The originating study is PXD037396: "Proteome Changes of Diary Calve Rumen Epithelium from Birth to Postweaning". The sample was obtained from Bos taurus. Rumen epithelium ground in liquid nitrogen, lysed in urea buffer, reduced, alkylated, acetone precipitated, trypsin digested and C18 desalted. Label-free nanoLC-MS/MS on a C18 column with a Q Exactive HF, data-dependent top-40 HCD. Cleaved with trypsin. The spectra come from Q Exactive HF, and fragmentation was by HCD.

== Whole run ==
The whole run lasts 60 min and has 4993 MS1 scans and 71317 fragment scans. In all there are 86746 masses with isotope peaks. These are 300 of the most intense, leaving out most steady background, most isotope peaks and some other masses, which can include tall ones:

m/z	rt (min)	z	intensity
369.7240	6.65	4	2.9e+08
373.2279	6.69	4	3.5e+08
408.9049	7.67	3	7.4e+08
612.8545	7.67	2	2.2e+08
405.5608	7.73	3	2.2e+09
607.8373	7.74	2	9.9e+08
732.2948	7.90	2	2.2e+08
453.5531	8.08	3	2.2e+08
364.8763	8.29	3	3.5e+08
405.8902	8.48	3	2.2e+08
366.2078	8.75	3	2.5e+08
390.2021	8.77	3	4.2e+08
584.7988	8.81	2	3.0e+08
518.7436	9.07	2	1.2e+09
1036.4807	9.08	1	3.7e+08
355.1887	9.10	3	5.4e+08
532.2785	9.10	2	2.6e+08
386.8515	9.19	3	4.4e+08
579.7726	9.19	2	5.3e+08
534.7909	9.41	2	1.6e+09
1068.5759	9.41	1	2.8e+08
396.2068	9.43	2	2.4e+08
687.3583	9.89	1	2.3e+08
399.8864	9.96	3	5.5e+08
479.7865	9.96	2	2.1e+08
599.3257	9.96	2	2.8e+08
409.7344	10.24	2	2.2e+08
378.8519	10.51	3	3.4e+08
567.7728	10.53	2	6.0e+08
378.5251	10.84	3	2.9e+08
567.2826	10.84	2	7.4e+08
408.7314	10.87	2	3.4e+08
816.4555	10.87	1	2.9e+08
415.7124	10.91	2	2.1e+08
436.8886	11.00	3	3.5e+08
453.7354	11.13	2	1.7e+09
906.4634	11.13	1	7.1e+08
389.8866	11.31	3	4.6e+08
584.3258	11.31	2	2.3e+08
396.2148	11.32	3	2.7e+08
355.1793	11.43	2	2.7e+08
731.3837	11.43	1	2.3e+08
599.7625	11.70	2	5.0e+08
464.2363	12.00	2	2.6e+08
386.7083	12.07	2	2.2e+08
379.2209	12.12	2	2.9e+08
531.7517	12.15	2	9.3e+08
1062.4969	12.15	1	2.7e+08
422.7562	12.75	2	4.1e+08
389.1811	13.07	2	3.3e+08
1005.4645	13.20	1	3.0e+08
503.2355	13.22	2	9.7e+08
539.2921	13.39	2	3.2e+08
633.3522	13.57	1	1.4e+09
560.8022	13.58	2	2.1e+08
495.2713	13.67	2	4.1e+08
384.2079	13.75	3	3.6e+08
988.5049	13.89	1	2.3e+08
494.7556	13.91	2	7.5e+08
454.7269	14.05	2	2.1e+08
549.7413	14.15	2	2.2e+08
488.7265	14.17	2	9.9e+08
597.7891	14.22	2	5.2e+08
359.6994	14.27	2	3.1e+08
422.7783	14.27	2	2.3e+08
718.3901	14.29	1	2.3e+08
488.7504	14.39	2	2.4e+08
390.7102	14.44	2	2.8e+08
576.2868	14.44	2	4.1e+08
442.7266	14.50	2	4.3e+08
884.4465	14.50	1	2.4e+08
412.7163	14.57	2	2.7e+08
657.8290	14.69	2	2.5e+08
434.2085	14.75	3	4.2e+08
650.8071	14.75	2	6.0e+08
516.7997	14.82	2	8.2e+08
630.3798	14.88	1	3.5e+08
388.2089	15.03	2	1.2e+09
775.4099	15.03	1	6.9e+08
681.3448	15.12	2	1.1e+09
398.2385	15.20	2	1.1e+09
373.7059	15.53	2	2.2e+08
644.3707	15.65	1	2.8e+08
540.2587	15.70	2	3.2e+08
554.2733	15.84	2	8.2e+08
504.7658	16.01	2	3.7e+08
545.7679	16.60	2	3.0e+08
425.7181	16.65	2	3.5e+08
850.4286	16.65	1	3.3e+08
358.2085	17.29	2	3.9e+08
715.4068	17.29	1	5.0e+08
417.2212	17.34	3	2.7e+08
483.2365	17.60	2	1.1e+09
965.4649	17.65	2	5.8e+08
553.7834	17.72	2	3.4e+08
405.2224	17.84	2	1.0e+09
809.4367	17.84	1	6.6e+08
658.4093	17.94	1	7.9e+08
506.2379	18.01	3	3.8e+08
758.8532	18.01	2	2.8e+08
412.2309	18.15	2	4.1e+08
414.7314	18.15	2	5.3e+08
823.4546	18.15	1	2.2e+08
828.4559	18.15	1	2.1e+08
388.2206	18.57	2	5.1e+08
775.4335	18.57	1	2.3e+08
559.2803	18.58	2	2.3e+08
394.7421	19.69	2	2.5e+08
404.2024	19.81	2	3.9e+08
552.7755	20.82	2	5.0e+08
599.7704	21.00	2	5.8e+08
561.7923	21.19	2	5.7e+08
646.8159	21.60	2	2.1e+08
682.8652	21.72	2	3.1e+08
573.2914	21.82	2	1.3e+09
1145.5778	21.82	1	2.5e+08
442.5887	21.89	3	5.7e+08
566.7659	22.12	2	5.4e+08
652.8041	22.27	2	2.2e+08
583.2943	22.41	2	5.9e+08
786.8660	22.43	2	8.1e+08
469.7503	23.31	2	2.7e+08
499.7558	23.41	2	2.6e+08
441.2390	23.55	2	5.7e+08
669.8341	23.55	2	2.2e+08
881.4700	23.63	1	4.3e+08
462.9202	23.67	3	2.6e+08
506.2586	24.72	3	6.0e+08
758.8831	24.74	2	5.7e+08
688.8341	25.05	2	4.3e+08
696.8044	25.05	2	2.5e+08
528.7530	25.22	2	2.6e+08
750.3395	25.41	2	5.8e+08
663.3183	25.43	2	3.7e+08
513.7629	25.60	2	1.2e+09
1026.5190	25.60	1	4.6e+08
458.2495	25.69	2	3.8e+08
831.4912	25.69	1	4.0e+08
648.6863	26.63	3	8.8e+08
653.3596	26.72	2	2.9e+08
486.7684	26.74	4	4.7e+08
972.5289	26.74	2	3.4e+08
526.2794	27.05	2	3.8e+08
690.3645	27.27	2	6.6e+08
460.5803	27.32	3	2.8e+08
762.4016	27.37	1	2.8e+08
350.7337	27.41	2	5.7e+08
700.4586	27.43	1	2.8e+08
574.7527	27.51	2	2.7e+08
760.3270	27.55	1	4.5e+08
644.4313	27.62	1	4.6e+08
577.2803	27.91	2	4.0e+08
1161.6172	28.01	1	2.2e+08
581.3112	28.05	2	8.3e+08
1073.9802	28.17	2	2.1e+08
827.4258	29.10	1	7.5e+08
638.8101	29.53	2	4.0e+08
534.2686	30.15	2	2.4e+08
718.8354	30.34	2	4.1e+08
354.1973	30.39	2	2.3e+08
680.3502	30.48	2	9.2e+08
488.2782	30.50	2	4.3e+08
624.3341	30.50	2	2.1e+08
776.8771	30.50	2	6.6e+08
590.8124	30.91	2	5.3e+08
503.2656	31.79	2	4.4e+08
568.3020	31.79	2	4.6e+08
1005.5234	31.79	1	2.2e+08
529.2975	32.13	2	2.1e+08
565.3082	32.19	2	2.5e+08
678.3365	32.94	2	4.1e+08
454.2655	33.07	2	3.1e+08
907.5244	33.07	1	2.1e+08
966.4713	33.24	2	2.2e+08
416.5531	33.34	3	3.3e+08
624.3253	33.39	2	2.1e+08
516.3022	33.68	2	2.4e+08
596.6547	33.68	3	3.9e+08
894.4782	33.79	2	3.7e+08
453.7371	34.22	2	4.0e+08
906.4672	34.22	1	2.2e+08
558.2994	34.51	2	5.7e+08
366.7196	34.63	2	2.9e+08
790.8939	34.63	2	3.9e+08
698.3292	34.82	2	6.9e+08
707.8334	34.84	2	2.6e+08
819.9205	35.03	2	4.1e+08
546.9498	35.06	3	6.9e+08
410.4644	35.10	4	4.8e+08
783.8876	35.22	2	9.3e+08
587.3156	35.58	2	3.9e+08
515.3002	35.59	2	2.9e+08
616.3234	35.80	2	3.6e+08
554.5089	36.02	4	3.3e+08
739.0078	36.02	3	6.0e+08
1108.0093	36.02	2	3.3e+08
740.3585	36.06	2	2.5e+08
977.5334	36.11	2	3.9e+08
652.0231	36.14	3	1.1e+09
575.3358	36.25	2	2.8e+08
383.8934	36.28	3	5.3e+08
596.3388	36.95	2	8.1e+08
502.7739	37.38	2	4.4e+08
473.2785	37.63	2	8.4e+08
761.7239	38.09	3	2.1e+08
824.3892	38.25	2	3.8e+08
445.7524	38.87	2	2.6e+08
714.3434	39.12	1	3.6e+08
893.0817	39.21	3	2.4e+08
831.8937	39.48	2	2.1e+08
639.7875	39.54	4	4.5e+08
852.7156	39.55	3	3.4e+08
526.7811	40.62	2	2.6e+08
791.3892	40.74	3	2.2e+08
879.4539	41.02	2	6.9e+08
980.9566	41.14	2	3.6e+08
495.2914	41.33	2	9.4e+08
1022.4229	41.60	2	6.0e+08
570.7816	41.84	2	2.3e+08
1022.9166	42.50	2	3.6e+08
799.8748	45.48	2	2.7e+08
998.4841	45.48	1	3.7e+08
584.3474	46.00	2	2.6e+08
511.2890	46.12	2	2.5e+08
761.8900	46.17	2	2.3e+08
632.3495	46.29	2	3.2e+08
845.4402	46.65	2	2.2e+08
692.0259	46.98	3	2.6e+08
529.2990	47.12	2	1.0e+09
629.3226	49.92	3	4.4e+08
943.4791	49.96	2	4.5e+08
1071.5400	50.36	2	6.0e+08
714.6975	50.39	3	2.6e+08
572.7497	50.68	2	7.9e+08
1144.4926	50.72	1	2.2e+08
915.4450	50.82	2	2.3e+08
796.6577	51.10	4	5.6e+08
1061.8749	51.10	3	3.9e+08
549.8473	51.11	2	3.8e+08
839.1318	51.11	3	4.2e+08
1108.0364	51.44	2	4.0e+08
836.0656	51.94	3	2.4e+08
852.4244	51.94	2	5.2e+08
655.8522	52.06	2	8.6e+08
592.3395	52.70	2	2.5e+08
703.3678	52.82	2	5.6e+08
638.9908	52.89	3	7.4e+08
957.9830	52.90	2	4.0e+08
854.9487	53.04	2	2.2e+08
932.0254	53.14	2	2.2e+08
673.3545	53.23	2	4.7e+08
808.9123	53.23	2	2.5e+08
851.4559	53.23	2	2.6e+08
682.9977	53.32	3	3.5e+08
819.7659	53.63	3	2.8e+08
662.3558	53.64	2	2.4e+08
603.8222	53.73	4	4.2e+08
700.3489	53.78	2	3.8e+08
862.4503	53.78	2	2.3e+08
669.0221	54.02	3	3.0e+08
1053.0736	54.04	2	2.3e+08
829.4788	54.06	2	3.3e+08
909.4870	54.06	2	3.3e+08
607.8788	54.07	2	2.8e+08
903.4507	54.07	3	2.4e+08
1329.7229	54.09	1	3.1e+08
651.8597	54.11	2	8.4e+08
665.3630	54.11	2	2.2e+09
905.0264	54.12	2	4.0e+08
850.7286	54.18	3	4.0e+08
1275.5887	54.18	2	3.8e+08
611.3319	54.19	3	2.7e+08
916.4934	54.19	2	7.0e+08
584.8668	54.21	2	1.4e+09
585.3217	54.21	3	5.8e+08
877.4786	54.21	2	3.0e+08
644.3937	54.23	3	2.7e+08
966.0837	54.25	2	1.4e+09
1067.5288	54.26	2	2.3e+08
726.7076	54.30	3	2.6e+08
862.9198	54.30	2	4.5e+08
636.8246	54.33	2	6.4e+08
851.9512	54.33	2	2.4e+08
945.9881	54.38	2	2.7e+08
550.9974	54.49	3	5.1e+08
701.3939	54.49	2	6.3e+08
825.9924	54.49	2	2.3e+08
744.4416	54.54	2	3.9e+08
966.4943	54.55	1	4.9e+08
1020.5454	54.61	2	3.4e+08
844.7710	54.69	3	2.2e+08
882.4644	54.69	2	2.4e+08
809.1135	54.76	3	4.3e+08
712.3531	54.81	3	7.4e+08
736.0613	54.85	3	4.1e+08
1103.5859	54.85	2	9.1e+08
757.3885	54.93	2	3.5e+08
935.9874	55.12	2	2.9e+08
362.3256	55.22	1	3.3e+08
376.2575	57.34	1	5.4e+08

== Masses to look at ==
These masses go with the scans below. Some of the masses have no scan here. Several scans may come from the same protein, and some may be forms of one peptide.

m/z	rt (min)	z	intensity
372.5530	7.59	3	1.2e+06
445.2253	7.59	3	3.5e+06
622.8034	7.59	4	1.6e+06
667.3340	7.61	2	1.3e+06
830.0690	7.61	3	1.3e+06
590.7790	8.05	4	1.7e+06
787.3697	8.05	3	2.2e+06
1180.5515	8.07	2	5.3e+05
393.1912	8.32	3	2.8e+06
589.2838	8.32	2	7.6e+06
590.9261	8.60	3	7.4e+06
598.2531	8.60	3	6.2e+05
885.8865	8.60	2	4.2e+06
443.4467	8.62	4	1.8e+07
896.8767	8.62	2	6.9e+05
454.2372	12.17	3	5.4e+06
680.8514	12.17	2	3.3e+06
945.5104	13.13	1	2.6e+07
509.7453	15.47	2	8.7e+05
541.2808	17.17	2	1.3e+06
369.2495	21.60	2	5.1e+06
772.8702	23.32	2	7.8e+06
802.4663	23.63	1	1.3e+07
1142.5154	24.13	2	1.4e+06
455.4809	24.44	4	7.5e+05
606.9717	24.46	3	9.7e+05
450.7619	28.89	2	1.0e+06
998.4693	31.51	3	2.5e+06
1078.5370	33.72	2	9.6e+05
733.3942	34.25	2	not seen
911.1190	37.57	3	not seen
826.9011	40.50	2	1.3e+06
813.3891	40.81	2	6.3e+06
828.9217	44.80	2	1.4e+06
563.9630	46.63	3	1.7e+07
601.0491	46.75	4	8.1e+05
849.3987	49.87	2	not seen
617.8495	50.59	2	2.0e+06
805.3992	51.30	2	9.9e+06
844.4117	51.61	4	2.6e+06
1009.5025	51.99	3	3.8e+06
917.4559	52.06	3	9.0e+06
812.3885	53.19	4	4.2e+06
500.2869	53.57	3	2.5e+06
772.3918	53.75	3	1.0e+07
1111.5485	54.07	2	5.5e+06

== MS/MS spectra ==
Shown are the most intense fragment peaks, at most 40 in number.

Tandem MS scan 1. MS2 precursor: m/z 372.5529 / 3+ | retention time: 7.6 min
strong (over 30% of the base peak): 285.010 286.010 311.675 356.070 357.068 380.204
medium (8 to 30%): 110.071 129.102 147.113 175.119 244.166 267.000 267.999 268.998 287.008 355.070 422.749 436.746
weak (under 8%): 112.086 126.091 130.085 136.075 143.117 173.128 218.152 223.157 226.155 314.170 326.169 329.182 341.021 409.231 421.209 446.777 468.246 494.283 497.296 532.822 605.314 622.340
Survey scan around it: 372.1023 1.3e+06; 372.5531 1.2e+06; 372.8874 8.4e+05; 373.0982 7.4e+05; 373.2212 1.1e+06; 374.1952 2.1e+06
Best candidate: RRPPDHIPK
P(correct): 99%
Also possible: none
From: Afadin (AFDN, A0A3Q1M9W3)
Marked peaks: 147.113 is y1, 244.166 is y2, 622.340 is b5, 311.675 is b5++, 380.204 is b6++, 436.746 is b7++, 129.102 is y1-H2O, 130.085 is y1-NH3, 226.155 is y2-H2O, 605.314 is b5-NH3, 110.071 is immonium H, 112.086 is immonium R-NH3

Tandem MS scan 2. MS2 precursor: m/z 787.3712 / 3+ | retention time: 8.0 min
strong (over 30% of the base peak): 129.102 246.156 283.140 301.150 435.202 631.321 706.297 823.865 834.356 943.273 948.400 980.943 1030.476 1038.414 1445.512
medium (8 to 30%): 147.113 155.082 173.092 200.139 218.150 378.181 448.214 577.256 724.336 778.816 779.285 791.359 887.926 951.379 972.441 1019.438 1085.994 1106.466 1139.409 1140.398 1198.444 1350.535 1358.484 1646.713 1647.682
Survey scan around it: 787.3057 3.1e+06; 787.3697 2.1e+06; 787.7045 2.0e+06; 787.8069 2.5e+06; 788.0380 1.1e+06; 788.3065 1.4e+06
Best candidate: ATQVGEKPAKDESANQEESDAR
P(correct): 99%
Also possible: none
From: Vasodilator-stimulated phosphoprotein (VASP, Q2TA49)
Marked peaks: 246.156 is y2, 448.214 is y4, 577.256 is y5, 706.297 is y6, 834.356 is y7, 948.400 is y8, 1019.438 is y9, 1106.466 is y10, 1350.535 is y12, 1646.713 is y15, 823.865 is y15++, 980.943 is y18++, 1030.476 is y19++, 173.092 is b2, 301.150 is b3, 1085.994 is y20-NH3++, 155.082 is b2-H2O, 283.140 is b3-H2O, 200.139 is int. AK

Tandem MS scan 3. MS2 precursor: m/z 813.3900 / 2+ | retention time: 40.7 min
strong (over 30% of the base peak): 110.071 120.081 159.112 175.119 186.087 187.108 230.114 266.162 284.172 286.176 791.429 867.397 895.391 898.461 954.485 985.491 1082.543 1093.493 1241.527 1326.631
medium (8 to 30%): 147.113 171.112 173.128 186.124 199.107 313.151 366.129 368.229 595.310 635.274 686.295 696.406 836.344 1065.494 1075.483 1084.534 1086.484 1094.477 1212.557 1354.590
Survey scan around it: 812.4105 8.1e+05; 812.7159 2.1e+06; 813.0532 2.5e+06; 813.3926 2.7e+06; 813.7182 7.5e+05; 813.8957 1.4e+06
Best candidate: GGGQGDSLYPVGYLDK
P(correct): 75%
Also possible: none
From: ER membrane protein complex subunit 4 (EMC4, Q3T0K8), if the peptide is right
Marked peaks: 147.113 is y1, 595.310 is y5, 791.429 is y7, 954.485 is y8, 1326.631 is y12

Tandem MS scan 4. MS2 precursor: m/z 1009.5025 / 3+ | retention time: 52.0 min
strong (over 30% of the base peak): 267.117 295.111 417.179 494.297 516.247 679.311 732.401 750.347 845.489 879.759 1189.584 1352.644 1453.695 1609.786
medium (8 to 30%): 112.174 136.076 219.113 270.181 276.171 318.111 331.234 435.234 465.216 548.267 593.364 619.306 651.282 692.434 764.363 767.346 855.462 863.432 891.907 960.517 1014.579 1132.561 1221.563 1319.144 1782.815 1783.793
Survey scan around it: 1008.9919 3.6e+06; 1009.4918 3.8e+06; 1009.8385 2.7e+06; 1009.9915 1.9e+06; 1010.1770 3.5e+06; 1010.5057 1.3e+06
Best candidate: FKLPPGEYIVVPSTFEPNKDGDFC[Carbamidomethyl]IR with an M+1 precursor
P(correct): 60%
Also possible: none
From: Calpain-2 catalytic subunit (CAPN2, Q27971), if the peptide is right
Marked peaks: 767.346 is y6, 1221.563 is y10, 1782.815 is y15, 891.907 is y15++, 1319.144 is y23++, 879.759 is y23+++, 276.171 is b2, 136.076 is immonium Y

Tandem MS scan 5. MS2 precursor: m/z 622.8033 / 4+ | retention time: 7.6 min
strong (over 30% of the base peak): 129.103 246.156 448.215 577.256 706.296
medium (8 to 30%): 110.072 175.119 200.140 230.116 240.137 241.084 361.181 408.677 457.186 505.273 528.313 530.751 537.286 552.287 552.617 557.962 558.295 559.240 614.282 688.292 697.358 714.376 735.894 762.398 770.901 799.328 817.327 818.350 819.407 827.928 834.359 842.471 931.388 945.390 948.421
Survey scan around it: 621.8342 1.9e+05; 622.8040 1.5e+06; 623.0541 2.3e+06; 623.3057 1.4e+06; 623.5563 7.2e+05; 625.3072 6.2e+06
Relative to scan 2, this peptide measures about 128.09 Da heavier. Shared peaks include that scan's y2, y4, y5, y6 and y7.
Best candidate: KATQVGEKPAKDESANQEESDAR
P(correct): 99%
Also possible: none
From: Vasodilator-stimulated phosphoprotein (VASP, Q2TA49)
Marked peaks: 175.119 is y1, 246.156 is y2, 361.181 is y3, 448.215 is y4, 577.256 is y5, 706.296 is y6, 834.359 is y7, 200.140 is b2, 528.313 is b5, 714.376 is b7, 842.471 is b8, 770.901 is b15++, 827.928 is b16++, 552.287 is b16+++, 559.240 is y5-H2O, 688.292 is y6-H2O, 817.327 is y7-NH3, 408.677 is y7-H2O++, 931.388 is y8-NH3, 697.358 is b7-NH3, 762.398 is b15-NH3++, 819.407 is b16-NH3++, 230.116 is int. TQ, 552.617 is b16+++ iso1

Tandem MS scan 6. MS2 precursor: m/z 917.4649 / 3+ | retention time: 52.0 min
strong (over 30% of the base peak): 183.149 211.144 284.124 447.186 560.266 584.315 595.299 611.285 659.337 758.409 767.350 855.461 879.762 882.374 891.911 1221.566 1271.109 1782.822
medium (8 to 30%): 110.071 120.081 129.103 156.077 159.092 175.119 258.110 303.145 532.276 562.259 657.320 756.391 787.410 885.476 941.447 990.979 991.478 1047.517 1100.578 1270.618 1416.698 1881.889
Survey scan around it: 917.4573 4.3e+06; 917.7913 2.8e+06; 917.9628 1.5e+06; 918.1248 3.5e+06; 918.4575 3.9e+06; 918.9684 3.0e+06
Best candidate: LPPGEYIVVPSTFEPNKDGDFC[Carbamidomethyl]IR
P(correct): 90%
Also possible: none
From: Calpain-2 catalytic subunit (CAPN2, Q27971)
Marked peaks: 175.119 is y1, 595.299 is y4, 767.350 is y6, 882.374 is y7, 1221.566 is y10, 611.285 is y10++, 1782.822 is y15, 891.911 is y15++, 1881.889 is y16, 941.447 is y16++, 990.979 is y17++, 1047.517 is y18++, 1270.618 is y22++, 879.762 is y23+++, 211.144 is b2, 657.320 is b6, 183.149 is a2, 284.124 is int. PGE, 447.186 is int. PGEY, 659.337 is int. PGEYIV, 120.081 is immonium F, 991.478 is y17++ iso1, 1271.109 is y22++ iso1

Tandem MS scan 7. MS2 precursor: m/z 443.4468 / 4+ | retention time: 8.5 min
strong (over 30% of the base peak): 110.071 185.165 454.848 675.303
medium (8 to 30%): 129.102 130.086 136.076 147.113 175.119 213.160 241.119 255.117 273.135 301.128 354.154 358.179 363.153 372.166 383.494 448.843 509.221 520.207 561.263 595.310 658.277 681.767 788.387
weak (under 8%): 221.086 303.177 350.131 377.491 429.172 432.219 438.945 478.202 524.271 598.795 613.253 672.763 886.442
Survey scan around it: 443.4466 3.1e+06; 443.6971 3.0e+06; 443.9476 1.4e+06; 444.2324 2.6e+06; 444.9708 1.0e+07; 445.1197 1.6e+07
Best candidate: HYAHTDC[Carbamidomethyl]PGHADYVK
P(correct): 99%
Also possible: none
From: Elongation factor Tu, mitochondrial (TUFM, P49410)
Marked peaks: 147.113 is y1, 524.271 is y4, 595.310 is y5, 886.442 is y8, 301.128 is b2, 372.166 is b3, 509.221 is b4, 255.117 is b4++, 363.153 is b6++, 520.207 is b9++, 681.767 is b12++, 454.848 is b12+++, 129.102 is y1-H2O, 130.086 is y1-NH3, 354.154 is b3-H2O, 672.763 is b12-H2O++, 273.135 is a2, 438.945 is p-H2O++++, 478.202 is int. PGHAD, 110.071 is immonium H, 136.076 is immonium Y

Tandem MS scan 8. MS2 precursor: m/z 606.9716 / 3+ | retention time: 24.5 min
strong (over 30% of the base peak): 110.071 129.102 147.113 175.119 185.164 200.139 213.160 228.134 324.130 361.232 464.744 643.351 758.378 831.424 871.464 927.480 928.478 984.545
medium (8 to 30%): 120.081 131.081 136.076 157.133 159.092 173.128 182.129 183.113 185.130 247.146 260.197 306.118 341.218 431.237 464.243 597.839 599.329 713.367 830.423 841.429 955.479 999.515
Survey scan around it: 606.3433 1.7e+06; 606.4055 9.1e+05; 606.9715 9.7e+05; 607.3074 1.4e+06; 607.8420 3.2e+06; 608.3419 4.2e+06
Best candidate: GEHVALANWQNHSSLR
P(correct): 90%
Also possible: none
From: Translation initiation factor eIF2B subunit delta (EIF2B4, Q3T058)
Marked peaks: 175.119 is y1, 599.329 is y5, 713.367 is y6, 841.429 is y7, 324.130 is b3, 306.118 is b3-H2O, 110.071 is immonium H, 159.092 is immonium W

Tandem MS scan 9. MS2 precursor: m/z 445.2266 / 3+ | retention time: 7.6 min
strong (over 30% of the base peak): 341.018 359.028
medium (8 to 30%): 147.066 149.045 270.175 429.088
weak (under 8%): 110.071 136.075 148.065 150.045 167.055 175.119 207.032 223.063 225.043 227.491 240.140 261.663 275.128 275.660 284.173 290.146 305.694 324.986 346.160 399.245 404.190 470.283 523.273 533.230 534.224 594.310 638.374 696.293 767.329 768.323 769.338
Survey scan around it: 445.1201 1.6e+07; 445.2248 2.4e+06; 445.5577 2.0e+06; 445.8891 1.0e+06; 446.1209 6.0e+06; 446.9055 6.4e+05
Best candidate: RKNPAAYENDR
P(correct): 90%
Also possible: none
From: Cytochrome b-c1 complex subunit 8 (UQCRQ, P13271)
Marked peaks: 175.119 is y1, 290.146 is y2, 404.190 is y3, 533.230 is y4, 696.293 is y5, 767.329 is y6, 399.245 is b3, 284.173 is b5++, 638.374 is b6, 240.140 is b4-NH3++, 275.660 is b5-NH3++, 136.075 is immonium Y

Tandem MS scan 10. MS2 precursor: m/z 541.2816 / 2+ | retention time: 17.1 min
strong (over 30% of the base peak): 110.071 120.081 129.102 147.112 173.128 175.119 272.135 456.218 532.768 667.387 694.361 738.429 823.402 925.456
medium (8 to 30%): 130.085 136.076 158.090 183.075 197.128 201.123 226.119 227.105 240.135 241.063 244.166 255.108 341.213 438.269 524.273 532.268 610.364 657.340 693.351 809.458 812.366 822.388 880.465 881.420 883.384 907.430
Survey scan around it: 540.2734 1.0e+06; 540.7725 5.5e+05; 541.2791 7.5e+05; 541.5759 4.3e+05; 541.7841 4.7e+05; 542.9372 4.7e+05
Best candidate: RLNIC[Carbamidomethyl]YSR
P(correct): 98%
Also possible: none
From: Methylcrotonoyl-CoA carboxylase subunit alpha, mitochondrial (MCCC1, E1BGC1)
Marked peaks: 175.119 is y1, 812.366 is y6, 925.456 is y7, 657.340 is b5, 907.430 is b7, 158.090 is y1-NH3, 532.268 is p-H2O++, 532.768 is p-NH3++, 341.213 is int. LNI, 136.076 is immonium Y

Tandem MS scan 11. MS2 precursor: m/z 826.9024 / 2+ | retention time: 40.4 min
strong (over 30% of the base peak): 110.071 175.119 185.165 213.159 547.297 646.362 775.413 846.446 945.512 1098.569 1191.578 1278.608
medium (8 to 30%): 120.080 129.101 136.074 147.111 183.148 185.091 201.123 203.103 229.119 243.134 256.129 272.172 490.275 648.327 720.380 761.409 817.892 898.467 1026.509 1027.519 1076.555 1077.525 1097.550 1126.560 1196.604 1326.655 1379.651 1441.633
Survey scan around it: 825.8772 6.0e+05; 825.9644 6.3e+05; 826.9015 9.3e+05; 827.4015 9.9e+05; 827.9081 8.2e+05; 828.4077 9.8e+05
Best candidate: ATTTSDMVAEVGPAFR
P(correct): 99%
Also possible: none
From: ATP-dependent (S)-NAD(P)H-hydrate dehydratase (NAXD, E1BNQ4)
Marked peaks: 175.119 is y1, 490.275 is y4, 547.297 is y5, 646.362 is y6, 775.413 is y7, 846.446 is y8, 945.512 is y9, 1076.555 is y10, 1191.578 is y11, 1278.608 is y12, 1379.651 is y13, 256.129 is b3-H2O, 817.892 is p-H2O++, 185.091 is int. TT-H2O, 201.123 is int. EV-CO, 203.103 is int. TT, 229.119 is int. EV, 120.080 is immonium F

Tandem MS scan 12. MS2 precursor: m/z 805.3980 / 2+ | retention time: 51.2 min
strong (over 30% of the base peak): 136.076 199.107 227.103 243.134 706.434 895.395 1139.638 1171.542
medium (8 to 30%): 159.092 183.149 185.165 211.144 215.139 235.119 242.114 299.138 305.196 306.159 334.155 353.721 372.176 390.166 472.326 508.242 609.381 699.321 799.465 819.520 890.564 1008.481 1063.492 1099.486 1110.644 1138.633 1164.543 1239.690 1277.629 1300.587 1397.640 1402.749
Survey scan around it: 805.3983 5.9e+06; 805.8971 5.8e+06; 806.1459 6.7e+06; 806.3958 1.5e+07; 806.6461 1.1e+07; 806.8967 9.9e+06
Best candidate: VLPEYLSNWTMEK
P(correct): 99%
Also possible: none
From: Apoptosis-inducing factor 1, mitochondrial (AIFM1, E1BJA2)
Marked peaks: 508.242 is y4, 895.395 is y7, 1008.481 is y8, 1171.542 is y9, 1300.587 is y10, 1397.640 is y11, 699.321 is y11++, 390.166 is y3-NH3, 185.165 is a2, 136.076 is immonium Y, 159.092 is immonium W

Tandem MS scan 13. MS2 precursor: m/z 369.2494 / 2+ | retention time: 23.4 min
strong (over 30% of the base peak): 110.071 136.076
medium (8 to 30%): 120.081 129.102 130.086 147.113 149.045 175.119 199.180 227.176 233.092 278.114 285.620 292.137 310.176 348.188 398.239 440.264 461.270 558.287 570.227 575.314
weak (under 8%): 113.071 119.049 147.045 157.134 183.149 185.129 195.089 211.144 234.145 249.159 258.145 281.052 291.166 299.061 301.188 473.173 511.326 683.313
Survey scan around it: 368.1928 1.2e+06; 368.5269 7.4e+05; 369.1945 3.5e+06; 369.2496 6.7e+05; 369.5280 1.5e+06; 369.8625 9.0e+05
Best candidate: IILPPGK
P(correct): 95%
Also possible: none
From: Elongation factor Tu, mitochondrial (TUFM, P49410)
Marked peaks: 147.113 is y1, 301.188 is y3, 398.239 is y4, 511.326 is y5, 227.176 is b2, 129.102 is y1-H2O, 130.086 is y1-NH3, 199.180 is a2

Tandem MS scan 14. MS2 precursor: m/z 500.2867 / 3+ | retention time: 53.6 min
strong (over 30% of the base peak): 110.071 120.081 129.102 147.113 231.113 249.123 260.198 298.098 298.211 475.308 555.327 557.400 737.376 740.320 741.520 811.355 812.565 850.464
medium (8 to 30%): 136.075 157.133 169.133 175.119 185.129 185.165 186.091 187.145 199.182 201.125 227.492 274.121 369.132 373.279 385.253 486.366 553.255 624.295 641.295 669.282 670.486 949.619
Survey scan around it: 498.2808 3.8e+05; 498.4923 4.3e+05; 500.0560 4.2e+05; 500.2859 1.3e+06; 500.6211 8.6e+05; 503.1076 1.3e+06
Best candidate: EFLC[Carbamidomethyl]HAALALILK
P(correct): 99%
Also possible: none
From: Methylcrotonoyl-CoA carboxylase subunit alpha, mitochondrial (MCCC1, E1BGC1)
Marked peaks: 147.113 is y1, 260.198 is y2, 373.279 is y3, 187.145 is y3++, 486.366 is y4, 557.400 is y5, 670.486 is y6, 741.520 is y7, 812.565 is y8, 949.619 is y9, 475.308 is y9++, 555.327 is y10++, 129.102 is y1-H2O, 669.282 is b5-H2O, 740.320 is b6-H2O, 811.355 is b7-H2O, 249.123 is a2, 157.133 is int. AL-CO, 185.129 is int. AL, 274.121 is int. LC[Carbamidomethyl], 298.098 is int. C[Carbamidomethyl]H, 298.211 is int. LAL, 369.132 is int. C[Carbamidomethyl]HA, 110.071 is immonium H, 120.081 is immonium F

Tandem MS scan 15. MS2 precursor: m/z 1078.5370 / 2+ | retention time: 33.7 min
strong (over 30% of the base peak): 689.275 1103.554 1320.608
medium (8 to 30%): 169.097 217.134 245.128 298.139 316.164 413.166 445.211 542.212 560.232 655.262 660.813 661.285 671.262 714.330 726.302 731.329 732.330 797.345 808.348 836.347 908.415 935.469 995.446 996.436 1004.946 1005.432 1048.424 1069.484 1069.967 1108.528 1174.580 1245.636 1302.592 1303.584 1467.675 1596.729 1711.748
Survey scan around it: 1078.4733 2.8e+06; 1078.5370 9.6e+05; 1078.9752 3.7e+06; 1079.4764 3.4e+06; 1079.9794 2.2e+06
Best candidate: unknown

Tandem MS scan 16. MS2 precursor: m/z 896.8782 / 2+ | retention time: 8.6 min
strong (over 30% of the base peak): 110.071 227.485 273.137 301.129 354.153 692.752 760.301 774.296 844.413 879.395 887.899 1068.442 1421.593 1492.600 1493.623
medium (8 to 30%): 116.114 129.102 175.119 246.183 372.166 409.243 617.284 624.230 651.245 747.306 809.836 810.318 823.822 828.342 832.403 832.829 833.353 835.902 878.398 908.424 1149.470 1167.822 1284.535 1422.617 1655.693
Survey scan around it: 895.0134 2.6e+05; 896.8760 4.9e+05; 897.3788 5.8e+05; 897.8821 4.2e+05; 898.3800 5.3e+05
Against scan 7, the neutral mass is about 21.98 Da heavier. Shared peaks include scan 7's b2 and b3. Shifted by that mass, divided by the ion's charge: that scan's b12++ to 692.752, y5 to 617.284, y8 to 908.424.
Best candidate: HYAHTDC[Carbamidomethyl]PGHADYVK + a sodium ion in place of a proton (+21.982 Da) (site open)
P(correct): 90%
Also possible: none
From: Elongation factor Tu, mitochondrial (TUFM, P49410)
Marked peaks: 246.183 is y2, 409.243 is y3, 617.284 is y5, 908.424 is y8, 1068.442 is y9, 1284.535 is y11, 1421.593 is y12, 1492.600 is y13, 1655.693 is y14, 828.342 is y14++, 301.129 is b2, 372.166 is b3, 692.752 is b12++, 774.296 is b13++, 823.822 is b14++, 129.102 is y1-H2O, 354.153 is b3-H2O, 273.137 is a2, 110.071 is immonium H

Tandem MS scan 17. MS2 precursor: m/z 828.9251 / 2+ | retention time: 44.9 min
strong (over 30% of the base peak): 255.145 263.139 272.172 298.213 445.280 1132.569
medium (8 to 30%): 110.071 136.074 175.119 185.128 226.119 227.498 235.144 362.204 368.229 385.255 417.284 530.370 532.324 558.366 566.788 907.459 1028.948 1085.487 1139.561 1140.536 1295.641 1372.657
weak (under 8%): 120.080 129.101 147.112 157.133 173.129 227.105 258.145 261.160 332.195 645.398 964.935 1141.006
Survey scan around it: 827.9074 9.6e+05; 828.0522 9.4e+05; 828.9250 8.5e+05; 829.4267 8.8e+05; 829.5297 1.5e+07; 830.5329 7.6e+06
Best candidate: YVVYPQTFALNADR
P(correct): 90%
Also possible: none
From: Large ribosomal subunit protein mL65 (MRPS30, P82924)
Marked peaks: 175.119 is y1, 907.459 is y8, 1132.569 is y10, 566.788 is y10++, 1295.641 is y11, 263.139 is b2, 362.204 is b3, 235.144 is a2, 332.195 is int. FAL, 120.080 is immonium F, 136.074 is immonium Y

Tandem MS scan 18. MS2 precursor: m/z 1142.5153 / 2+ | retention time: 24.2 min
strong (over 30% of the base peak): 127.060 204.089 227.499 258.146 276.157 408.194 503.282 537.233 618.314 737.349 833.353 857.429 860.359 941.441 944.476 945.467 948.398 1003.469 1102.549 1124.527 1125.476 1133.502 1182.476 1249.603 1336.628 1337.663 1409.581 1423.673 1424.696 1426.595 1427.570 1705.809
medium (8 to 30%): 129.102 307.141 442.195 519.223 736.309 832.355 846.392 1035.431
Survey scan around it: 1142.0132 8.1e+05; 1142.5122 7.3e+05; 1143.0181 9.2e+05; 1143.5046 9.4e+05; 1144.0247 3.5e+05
Best candidate: YDSNVSGHSSFGTSPAADNLEK with an M+1 precursor
P(correct): 75%
Also possible: YDSN[Deamidated]VSGHSSFGTSPAADNLEK [15%]
From: OCIA domain-containing protein 1 (Ociad1, Q5E948)
Marked peaks under the best match: 276.157 is y2, 503.282 is y4, 618.314 is y5, 857.429 is y8, 944.476 is y9, 1102.549 is y11, 1249.603 is y12, 1336.628 is y13, 1423.673 is y14, 860.359 is b8, 1426.595 is b14, 833.353 is b17++, 129.102 is y1-H2O, 258.146 is y2-H2O, 1409.581 is b14-NH3, 1133.502 is p-NH3++

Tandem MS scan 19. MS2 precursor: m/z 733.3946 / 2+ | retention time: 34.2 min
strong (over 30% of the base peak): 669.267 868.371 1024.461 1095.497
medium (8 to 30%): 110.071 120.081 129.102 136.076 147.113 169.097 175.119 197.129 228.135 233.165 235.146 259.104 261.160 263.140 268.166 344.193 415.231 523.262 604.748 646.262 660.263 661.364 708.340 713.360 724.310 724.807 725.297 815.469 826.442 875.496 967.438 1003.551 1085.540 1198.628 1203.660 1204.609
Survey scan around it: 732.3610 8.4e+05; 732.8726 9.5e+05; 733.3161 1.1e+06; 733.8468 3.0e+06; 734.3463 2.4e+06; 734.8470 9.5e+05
Best candidate: APVIC[Carbamidomethyl]VLGHVDTGK
P(correct): 90%
Also possible: none
From: Eukaryotic translation initiation factor 5B (EIF5B, F1N6Y7)
Marked peaks: 147.113 is y1, 713.360 is y7, 826.442 is y8, 1085.540 is y10, 1198.628 is y11, 169.097 is b2, 268.166 is b3, 129.102 is y1-H2O, 110.071 is immonium H

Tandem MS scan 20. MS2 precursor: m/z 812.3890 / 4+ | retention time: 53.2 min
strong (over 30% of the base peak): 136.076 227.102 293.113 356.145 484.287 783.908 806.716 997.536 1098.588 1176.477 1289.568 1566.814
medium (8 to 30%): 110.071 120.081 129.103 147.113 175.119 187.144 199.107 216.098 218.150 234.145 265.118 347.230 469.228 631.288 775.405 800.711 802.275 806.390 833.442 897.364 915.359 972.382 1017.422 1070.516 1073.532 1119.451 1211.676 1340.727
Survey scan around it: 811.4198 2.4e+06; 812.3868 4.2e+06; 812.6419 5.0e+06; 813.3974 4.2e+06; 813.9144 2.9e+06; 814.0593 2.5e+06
Best candidate: MGEDMHTIGFGIYEVPEELTGQTNIHLSK
P(correct): 99%
Also possible: none
From: Calpain-2 catalytic subunit (CAPN2, Q27971)
Marked peaks: 147.113 is y1, 234.145 is y2, 347.230 is y3, 484.287 is y4, 997.536 is y9, 1098.588 is y10, 1211.676 is y11, 1340.727 is y12, 1566.814 is y14, 783.908 is y14++, 833.442 is y15++, 802.275 is b7, 915.359 is b8, 972.382 is b9, 1119.451 is b10, 1176.477 is b11, 1289.568 is b12, 129.103 is y1-H2O, 775.405 is y14-NH3++, 897.364 is b8-H2O, 199.107 is int. PE-CO, 216.098 is int. TN, 227.102 is int. PE, 265.118 is int. YE-CO, 293.113 is int. YE, 356.145 is int. PEE, 469.228 is int. PEEL, 110.071 is immonium H, 120.081 is immonium F, 136.076 is immonium Y

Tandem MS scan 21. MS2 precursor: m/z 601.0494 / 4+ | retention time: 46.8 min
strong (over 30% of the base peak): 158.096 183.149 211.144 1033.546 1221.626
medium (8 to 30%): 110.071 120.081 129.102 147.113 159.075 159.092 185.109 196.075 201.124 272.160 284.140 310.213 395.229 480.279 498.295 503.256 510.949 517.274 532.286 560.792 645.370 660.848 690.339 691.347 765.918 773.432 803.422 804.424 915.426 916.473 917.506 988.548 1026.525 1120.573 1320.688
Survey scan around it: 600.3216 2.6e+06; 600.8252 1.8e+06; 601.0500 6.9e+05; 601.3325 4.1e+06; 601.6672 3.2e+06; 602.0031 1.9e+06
Best candidate: LC[Carbamidomethyl]PLKDEPWPIHPWEPGSSR
P(correct): 60%
Also possible: none
From: Large ribosomal subunit protein uL3m (MRPL3, Q3ZBX6), if the peptide is right
Marked peaks: 503.256 is y5, 915.426 is y8, 110.071 is immonium H, 159.092 is immonium W
Probably co-isolated: TGIPIVTSPYQIHFTK, 3+, precursor 601.33. Ions: 147.113 is y1, 159.075 is b2, 272.160 is b3, 395.229 is y3, 532.286 is y4, 645.370 is y5, 773.432 is y6, 1033.546 is y8, 1120.573 is y9, 1221.626 is y10, 1320.688 is y11

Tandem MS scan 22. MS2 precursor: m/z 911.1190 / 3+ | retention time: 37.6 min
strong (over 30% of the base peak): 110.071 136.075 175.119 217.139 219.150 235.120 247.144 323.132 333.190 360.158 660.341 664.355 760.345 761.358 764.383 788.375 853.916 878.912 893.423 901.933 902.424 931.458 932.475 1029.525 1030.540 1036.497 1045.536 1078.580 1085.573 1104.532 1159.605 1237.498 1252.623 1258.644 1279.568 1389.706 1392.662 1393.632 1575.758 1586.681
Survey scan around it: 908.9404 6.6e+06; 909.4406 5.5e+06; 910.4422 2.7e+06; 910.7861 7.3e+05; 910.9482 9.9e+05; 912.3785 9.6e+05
Best candidate: EPNAEVPRPIPHIGADYIPTEEER with an M+2 precursor
P(correct): 60%
Also possible: EPN[Deamidated]AEVPRPIPHIGADYIPTEEER with an M+1 precursor [30%]
From: OCIA domain-containing protein 1 (Ociad1, Q5E948)
Marked peaks under the best match: 175.119 is y1, 760.345 is y6, 1036.497 is y8, 1279.568 is y11, 1392.662 is y12, 1045.536 is y18++, 323.132 is b3-H2O, 1085.573 is b10-H2O, 660.341 is b12-H2O++, 110.071 is immonium H, 136.075 is immonium Y

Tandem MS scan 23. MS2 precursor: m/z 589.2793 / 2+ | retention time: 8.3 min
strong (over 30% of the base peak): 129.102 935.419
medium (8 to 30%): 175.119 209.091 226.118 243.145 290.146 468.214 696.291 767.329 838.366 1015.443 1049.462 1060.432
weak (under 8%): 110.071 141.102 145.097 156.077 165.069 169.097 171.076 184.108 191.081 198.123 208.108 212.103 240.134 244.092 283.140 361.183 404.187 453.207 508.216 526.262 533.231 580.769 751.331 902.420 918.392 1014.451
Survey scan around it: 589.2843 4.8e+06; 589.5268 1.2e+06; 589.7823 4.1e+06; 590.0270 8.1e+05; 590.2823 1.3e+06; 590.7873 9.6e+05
Against scan 9, the neutral mass is about 156.11 Da lighter. Recurring here: scan 9's y1, y2, y3, y4, y5 and y6.
Best candidate: KNPAAYENDR
P(correct): 99%
Also possible: none
From: Cytochrome b-c1 complex subunit 8 (UQCRQ, P13271)
Marked peaks: 175.119 is y1, 290.146 is y2, 404.187 is y3, 533.231 is y4, 696.291 is y5, 767.329 is y6, 838.366 is y7, 935.419 is y8, 468.214 is y8++, 1049.462 is y9, 243.145 is b2, 918.392 is y8-NH3, 226.118 is b2-NH3, 580.769 is p-NH3++, 141.102 is int. PA-CO, 169.097 is int. PA, 184.108 is int. NP-CO, 212.103 is int. NP, 240.134 is int. PAA, 244.092 is int. EN, 283.140 is int. NPA

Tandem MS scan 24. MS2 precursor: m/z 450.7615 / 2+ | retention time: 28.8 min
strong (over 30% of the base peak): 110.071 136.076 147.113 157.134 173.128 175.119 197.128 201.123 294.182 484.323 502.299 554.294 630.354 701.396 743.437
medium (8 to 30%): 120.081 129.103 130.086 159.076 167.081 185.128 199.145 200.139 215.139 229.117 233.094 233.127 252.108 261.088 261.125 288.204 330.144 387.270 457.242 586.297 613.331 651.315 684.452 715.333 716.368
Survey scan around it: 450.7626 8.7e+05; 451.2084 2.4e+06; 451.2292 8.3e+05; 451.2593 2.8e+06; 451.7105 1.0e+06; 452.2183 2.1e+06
Best candidate: TDSIPVLR
P(correct): 98%
Also possible: none
From: Mitochondrial fission factor (C2H2orf33, A5PK60)
Marked peaks: 175.119 is y1, 288.204 is y2, 387.270 is y3, 484.323 is y4, 684.452 is y6, 613.331 is b6

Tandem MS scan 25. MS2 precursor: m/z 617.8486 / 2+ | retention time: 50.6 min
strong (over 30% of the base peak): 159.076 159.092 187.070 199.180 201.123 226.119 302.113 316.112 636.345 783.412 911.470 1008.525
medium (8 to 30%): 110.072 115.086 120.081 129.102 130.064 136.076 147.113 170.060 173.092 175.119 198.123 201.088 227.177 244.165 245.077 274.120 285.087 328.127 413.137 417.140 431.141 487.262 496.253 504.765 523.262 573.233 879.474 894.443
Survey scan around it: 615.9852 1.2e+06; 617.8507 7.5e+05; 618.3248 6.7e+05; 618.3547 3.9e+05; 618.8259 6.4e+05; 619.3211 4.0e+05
Best candidate: ILPQFIFNSR
P(correct): 99%
Also possible: none
From: Eukaryotic translation initiation factor 5B (EIF5B, F1N6Y7)
Marked peaks: 175.119 is y1, 523.262 is y4, 636.345 is y5, 783.412 is y6, 911.470 is y7, 1008.525 is y8, 504.765 is y8++, 227.177 is b2, 894.443 is y7-NH3, 496.253 is y8-NH3++, 199.180 is a2, 120.081 is immonium F

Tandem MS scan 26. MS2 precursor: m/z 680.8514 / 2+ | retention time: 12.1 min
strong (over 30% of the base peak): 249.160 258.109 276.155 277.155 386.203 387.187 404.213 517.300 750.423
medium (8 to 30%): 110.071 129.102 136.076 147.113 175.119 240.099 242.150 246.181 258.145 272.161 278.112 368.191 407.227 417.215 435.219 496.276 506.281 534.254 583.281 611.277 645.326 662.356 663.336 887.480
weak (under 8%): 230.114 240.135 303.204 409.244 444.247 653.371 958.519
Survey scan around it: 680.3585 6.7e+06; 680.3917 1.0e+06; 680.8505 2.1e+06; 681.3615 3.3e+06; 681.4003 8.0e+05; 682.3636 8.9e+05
Best candidate: ATTEAHPGPGIGPR
P(correct): 90%
Also possible: none
From: a variant or close relative of CKLF like MARVEL transmembrane domain containing 6 (CMTM6, A0AAA9TGQ9)
Marked peaks: 175.119 is y1, 653.371 is y7, 750.423 is y8, 887.480 is y9, 444.247 is y9++, 958.519 is y10, 645.326 is y13++, 611.277 is b6, 583.281 is a6, 110.071 is immonium H

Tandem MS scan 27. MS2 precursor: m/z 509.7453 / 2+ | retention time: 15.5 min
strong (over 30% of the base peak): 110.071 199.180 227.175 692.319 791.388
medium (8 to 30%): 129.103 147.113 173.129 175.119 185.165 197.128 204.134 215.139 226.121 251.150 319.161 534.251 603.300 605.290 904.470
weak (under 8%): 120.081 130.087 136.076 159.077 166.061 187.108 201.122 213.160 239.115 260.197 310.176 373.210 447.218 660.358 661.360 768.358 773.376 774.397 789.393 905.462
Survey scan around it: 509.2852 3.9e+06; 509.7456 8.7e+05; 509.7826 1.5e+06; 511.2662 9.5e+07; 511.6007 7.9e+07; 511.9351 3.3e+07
Best candidate: HTDEEFLK
P(correct): 35%
Also possible: none
From: Integrin-linked kinase-associated serine/threonine phosphatase 2C (ILKAP, Q0IIF0), if the peptide is right
Marked peaks: 147.113 is y1, 260.197 is y2, 239.115 is b2, 129.103 is y1-H2O, 130.087 is y1-NH3, 110.071 is immonium H, 120.081 is immonium F

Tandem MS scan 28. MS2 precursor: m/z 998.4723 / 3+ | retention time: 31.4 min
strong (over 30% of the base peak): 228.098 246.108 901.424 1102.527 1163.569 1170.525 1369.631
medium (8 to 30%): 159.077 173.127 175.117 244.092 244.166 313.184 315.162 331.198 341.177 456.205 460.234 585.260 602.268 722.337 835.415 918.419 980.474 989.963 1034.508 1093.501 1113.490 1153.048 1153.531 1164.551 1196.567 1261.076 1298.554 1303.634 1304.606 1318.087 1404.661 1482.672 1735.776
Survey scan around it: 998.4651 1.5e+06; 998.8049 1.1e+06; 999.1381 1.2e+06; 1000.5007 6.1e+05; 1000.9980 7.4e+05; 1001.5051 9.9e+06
Best candidate: SASLNESTPTGITDHIAQGPDPNTEESPK
P(correct): 99%
Also possible: none
From: OCIA domain-containing protein 1 (Ociad1, Q5E948)
Marked peaks: 244.166 is y2, 331.198 is y3, 460.234 is y4, 901.424 is y8, 1113.490 is y10, 1170.525 is y11, 1369.631 is y13, 918.419 is y17++, 1102.527 is y21++, 1153.048 is y22++, 1196.567 is y23++, 1261.076 is y24++, 1318.087 is y25++, 159.077 is b2, 246.108 is b3, 602.268 is b6, 313.184 is y3-H2O, 1093.501 is y21-H2O++, 228.098 is b3-H2O, 341.177 is b4-H2O, 456.205 is b5-NH3, 585.260 is b6-NH3, 980.474 is b20-H2O++, 244.092 is int. NE

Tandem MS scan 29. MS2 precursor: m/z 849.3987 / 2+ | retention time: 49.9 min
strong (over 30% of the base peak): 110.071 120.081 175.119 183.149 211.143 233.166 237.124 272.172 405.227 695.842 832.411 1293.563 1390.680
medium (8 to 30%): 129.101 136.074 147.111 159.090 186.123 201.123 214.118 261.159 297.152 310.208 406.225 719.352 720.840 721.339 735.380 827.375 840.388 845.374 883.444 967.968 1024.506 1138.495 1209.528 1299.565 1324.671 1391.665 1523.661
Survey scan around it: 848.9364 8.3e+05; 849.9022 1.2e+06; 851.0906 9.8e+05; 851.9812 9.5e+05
Best candidate: none found

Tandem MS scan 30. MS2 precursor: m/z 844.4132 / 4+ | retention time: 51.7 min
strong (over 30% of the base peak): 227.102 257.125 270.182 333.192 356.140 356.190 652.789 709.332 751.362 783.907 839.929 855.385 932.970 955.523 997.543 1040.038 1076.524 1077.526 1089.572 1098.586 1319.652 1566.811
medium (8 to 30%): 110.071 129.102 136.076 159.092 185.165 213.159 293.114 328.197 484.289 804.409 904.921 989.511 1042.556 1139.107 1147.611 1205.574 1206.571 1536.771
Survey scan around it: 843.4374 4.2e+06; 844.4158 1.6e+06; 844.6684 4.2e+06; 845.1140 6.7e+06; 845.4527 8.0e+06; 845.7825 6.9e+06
Relative to scan 20, this peptide measures about 128.10 Da heavier. Shared peaks include scan 20's y4, y9, y10, y14 and y14++.
Best candidate: KMGEDMHTIGFGIYEVPEELTGQTNIHLSK
P(correct): 60%
Also possible: none
From: Calpain-2 catalytic subunit (CAPN2, Q27971), if the peptide is right
Marked peaks: 484.289 is y4, 997.543 is y9, 1098.586 is y10, 1566.811 is y14, 783.907 is y14++, 652.789 is b12++, 709.332 is b13++, 855.385 is b15++, 904.921 is b16++, 129.102 is y1-H2O, 110.071 is immonium H, 136.076 is immonium Y
Probably co-isolated: AGQVVTIWAAGAGATHSPPTDLVWK, 3+, precursor 845.11. Ions: 257.125 is b3, 333.192 is y2, 356.190 is b4, 955.523 is y8, 1042.556 is y9, 1536.771 is y15

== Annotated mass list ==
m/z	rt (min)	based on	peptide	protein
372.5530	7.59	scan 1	RRPPDHIPK	AFDN
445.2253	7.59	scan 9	RKNPAAYENDR	UQCRQ
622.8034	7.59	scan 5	KATQVGEKPAKDESANQEESDAR	VASP
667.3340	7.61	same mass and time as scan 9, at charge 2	RKNPAAYENDR	UQCRQ
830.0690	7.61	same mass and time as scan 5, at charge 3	KATQVGEKPAKDESANQEESDAR	VASP
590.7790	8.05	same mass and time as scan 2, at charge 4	ATQVGEKPAKDESANQEESDAR	VASP
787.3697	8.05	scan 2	ATQVGEKPAKDESANQEESDAR	VASP
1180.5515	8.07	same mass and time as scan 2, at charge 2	ATQVGEKPAKDESANQEESDAR	VASP
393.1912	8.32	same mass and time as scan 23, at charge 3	KNPAAYENDR	UQCRQ
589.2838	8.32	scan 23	KNPAAYENDR	UQCRQ
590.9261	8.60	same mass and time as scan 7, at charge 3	HYAHTDC[Carbamidomethyl]PGHADYVK	TUFM
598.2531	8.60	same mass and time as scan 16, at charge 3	HYAHTDC[Carbamidomethyl]PGHADYVK, carrying a sodium ion in place of a proton (+21.982 Da) at an undetermined site	TUFM
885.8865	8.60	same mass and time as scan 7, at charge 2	HYAHTDC[Carbamidomethyl]PGHADYVK	TUFM
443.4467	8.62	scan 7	HYAHTDC[Carbamidomethyl]PGHADYVK	TUFM
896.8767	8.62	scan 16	HYAHTDC[Carbamidomethyl]PGHADYVK with a sodium ion in place of a proton (+21.982 Da) (unlocalised)	TUFM
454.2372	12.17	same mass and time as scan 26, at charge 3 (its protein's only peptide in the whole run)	ATTEAHPGPGIGPR	a variant or close relative of CMTM6 (rests on one peptide)
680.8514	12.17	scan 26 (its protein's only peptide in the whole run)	ATTEAHPGPGIGPR	a variant or close relative of CMTM6 (rests on one peptide)
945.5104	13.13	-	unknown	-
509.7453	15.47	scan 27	HTDEEFLK (only a guess)	ILKAP, if the peptide is right
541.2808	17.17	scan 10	RLNIC[Carbamidomethyl]YSR	MCCC1
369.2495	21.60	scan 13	IILPPGK	TUFM
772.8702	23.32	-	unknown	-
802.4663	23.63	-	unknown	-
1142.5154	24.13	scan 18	YDSNVSGHSSFGTSPAADNLEK with an M+1 precursor (uncertain)	Ociad1
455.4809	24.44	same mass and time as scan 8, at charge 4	GEHVALANWQNHSSLR	EIF2B4
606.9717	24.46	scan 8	GEHVALANWQNHSSLR	EIF2B4
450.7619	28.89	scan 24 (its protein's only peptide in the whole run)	TDSIPVLR	C2H2orf33 (rests on one peptide)
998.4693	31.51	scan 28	SASLNESTPTGITDHIAQGPDPNTEESPK	Ociad1
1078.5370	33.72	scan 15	unknown	-
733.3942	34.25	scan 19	APVIC[Carbamidomethyl]VLGHVDTGK	EIF5B
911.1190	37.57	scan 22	EPNAEVPRPIPHIGADYIPTEEER with an M+2 precursor (uncertain)	Ociad1
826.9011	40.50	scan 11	ATTTSDMVAEVGPAFR	NAXD
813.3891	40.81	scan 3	GGGQGDSLYPVGYLDK (uncertain)	EMC4, if the peptide is right
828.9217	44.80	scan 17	YVVYPQTFALNADR	MRPS30
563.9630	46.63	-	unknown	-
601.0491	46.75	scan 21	LC[Carbamidomethyl]PLKDEPWPIHPWEPGSSR (uncertain)	MRPL3, if the peptide is right
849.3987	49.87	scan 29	unknown	-
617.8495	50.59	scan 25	ILPQFIFNSR	EIF5B
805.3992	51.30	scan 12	VLPEYLSNWTMEK	AIFM1
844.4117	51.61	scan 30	KMGEDMHTIGFGIYEVPEELTGQTNIHLSK (uncertain)	CAPN2, if the peptide is right
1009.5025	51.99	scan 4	FKLPPGEYIVVPSTFEPNKDGDFC[Carbamidomethyl]IR with an M+1 precursor (uncertain)	CAPN2, if the peptide is right
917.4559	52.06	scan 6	LPPGEYIVVPSTFEPNKDGDFC[Carbamidomethyl]IR	CAPN2
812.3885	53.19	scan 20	MGEDMHTIGFGIYEVPEELTGQTNIHLSK	CAPN2
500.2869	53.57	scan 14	EFLC[Carbamidomethyl]HAALALILK	MCCC1
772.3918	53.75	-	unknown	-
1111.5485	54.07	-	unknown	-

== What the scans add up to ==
- Scans 2 and 5: 2 peptides of Vasodilator-stimulated phosphoprotein (VASP, Q2TA49). These scans cover residues 279-301 of its 383 residues.
- Scans 6 and 20: 2 peptides of Calpain-2 catalytic subunit (CAPN2, Q27971). These scans cover residues 422-450 and 477-500 of its 700 residues. Scans 4 and 30 may belong here too.
- Scans 7, 13 and 16: 2 peptides of Elongation factor Tu, mitochondrial (TUFM, P49410). These scans cover residues 121-135 and 389-395 of its 452 residues.
- Scans 9 and 23: 2 peptides of Cytochrome b-c1 complex subunit 8 (UQCRQ, P13271). These scans cover residues 72-82 of its 82 residues.
- Scans 10 and 14: 2 peptides of Methylcrotonoyl-CoA carboxylase subunit alpha, mitochondrial (MCCC1, E1BGC1). These scans cover residues 530-542 and 568-575 of its 749 residues.
- Scans 18, 22 and 28: 3 peptides of OCIA domain-containing protein 1 (Ociad1, Q5E948). These scans cover residues 9-32, 134-155 and 167-195 of its 247 residues.
- Scans 19 and 25: 2 peptides of Eukaryotic translation initiation factor 5B (EIF5B, F1N6Y7). These scans cover residues 630-643 and 1095-1104 of its 1223 residues.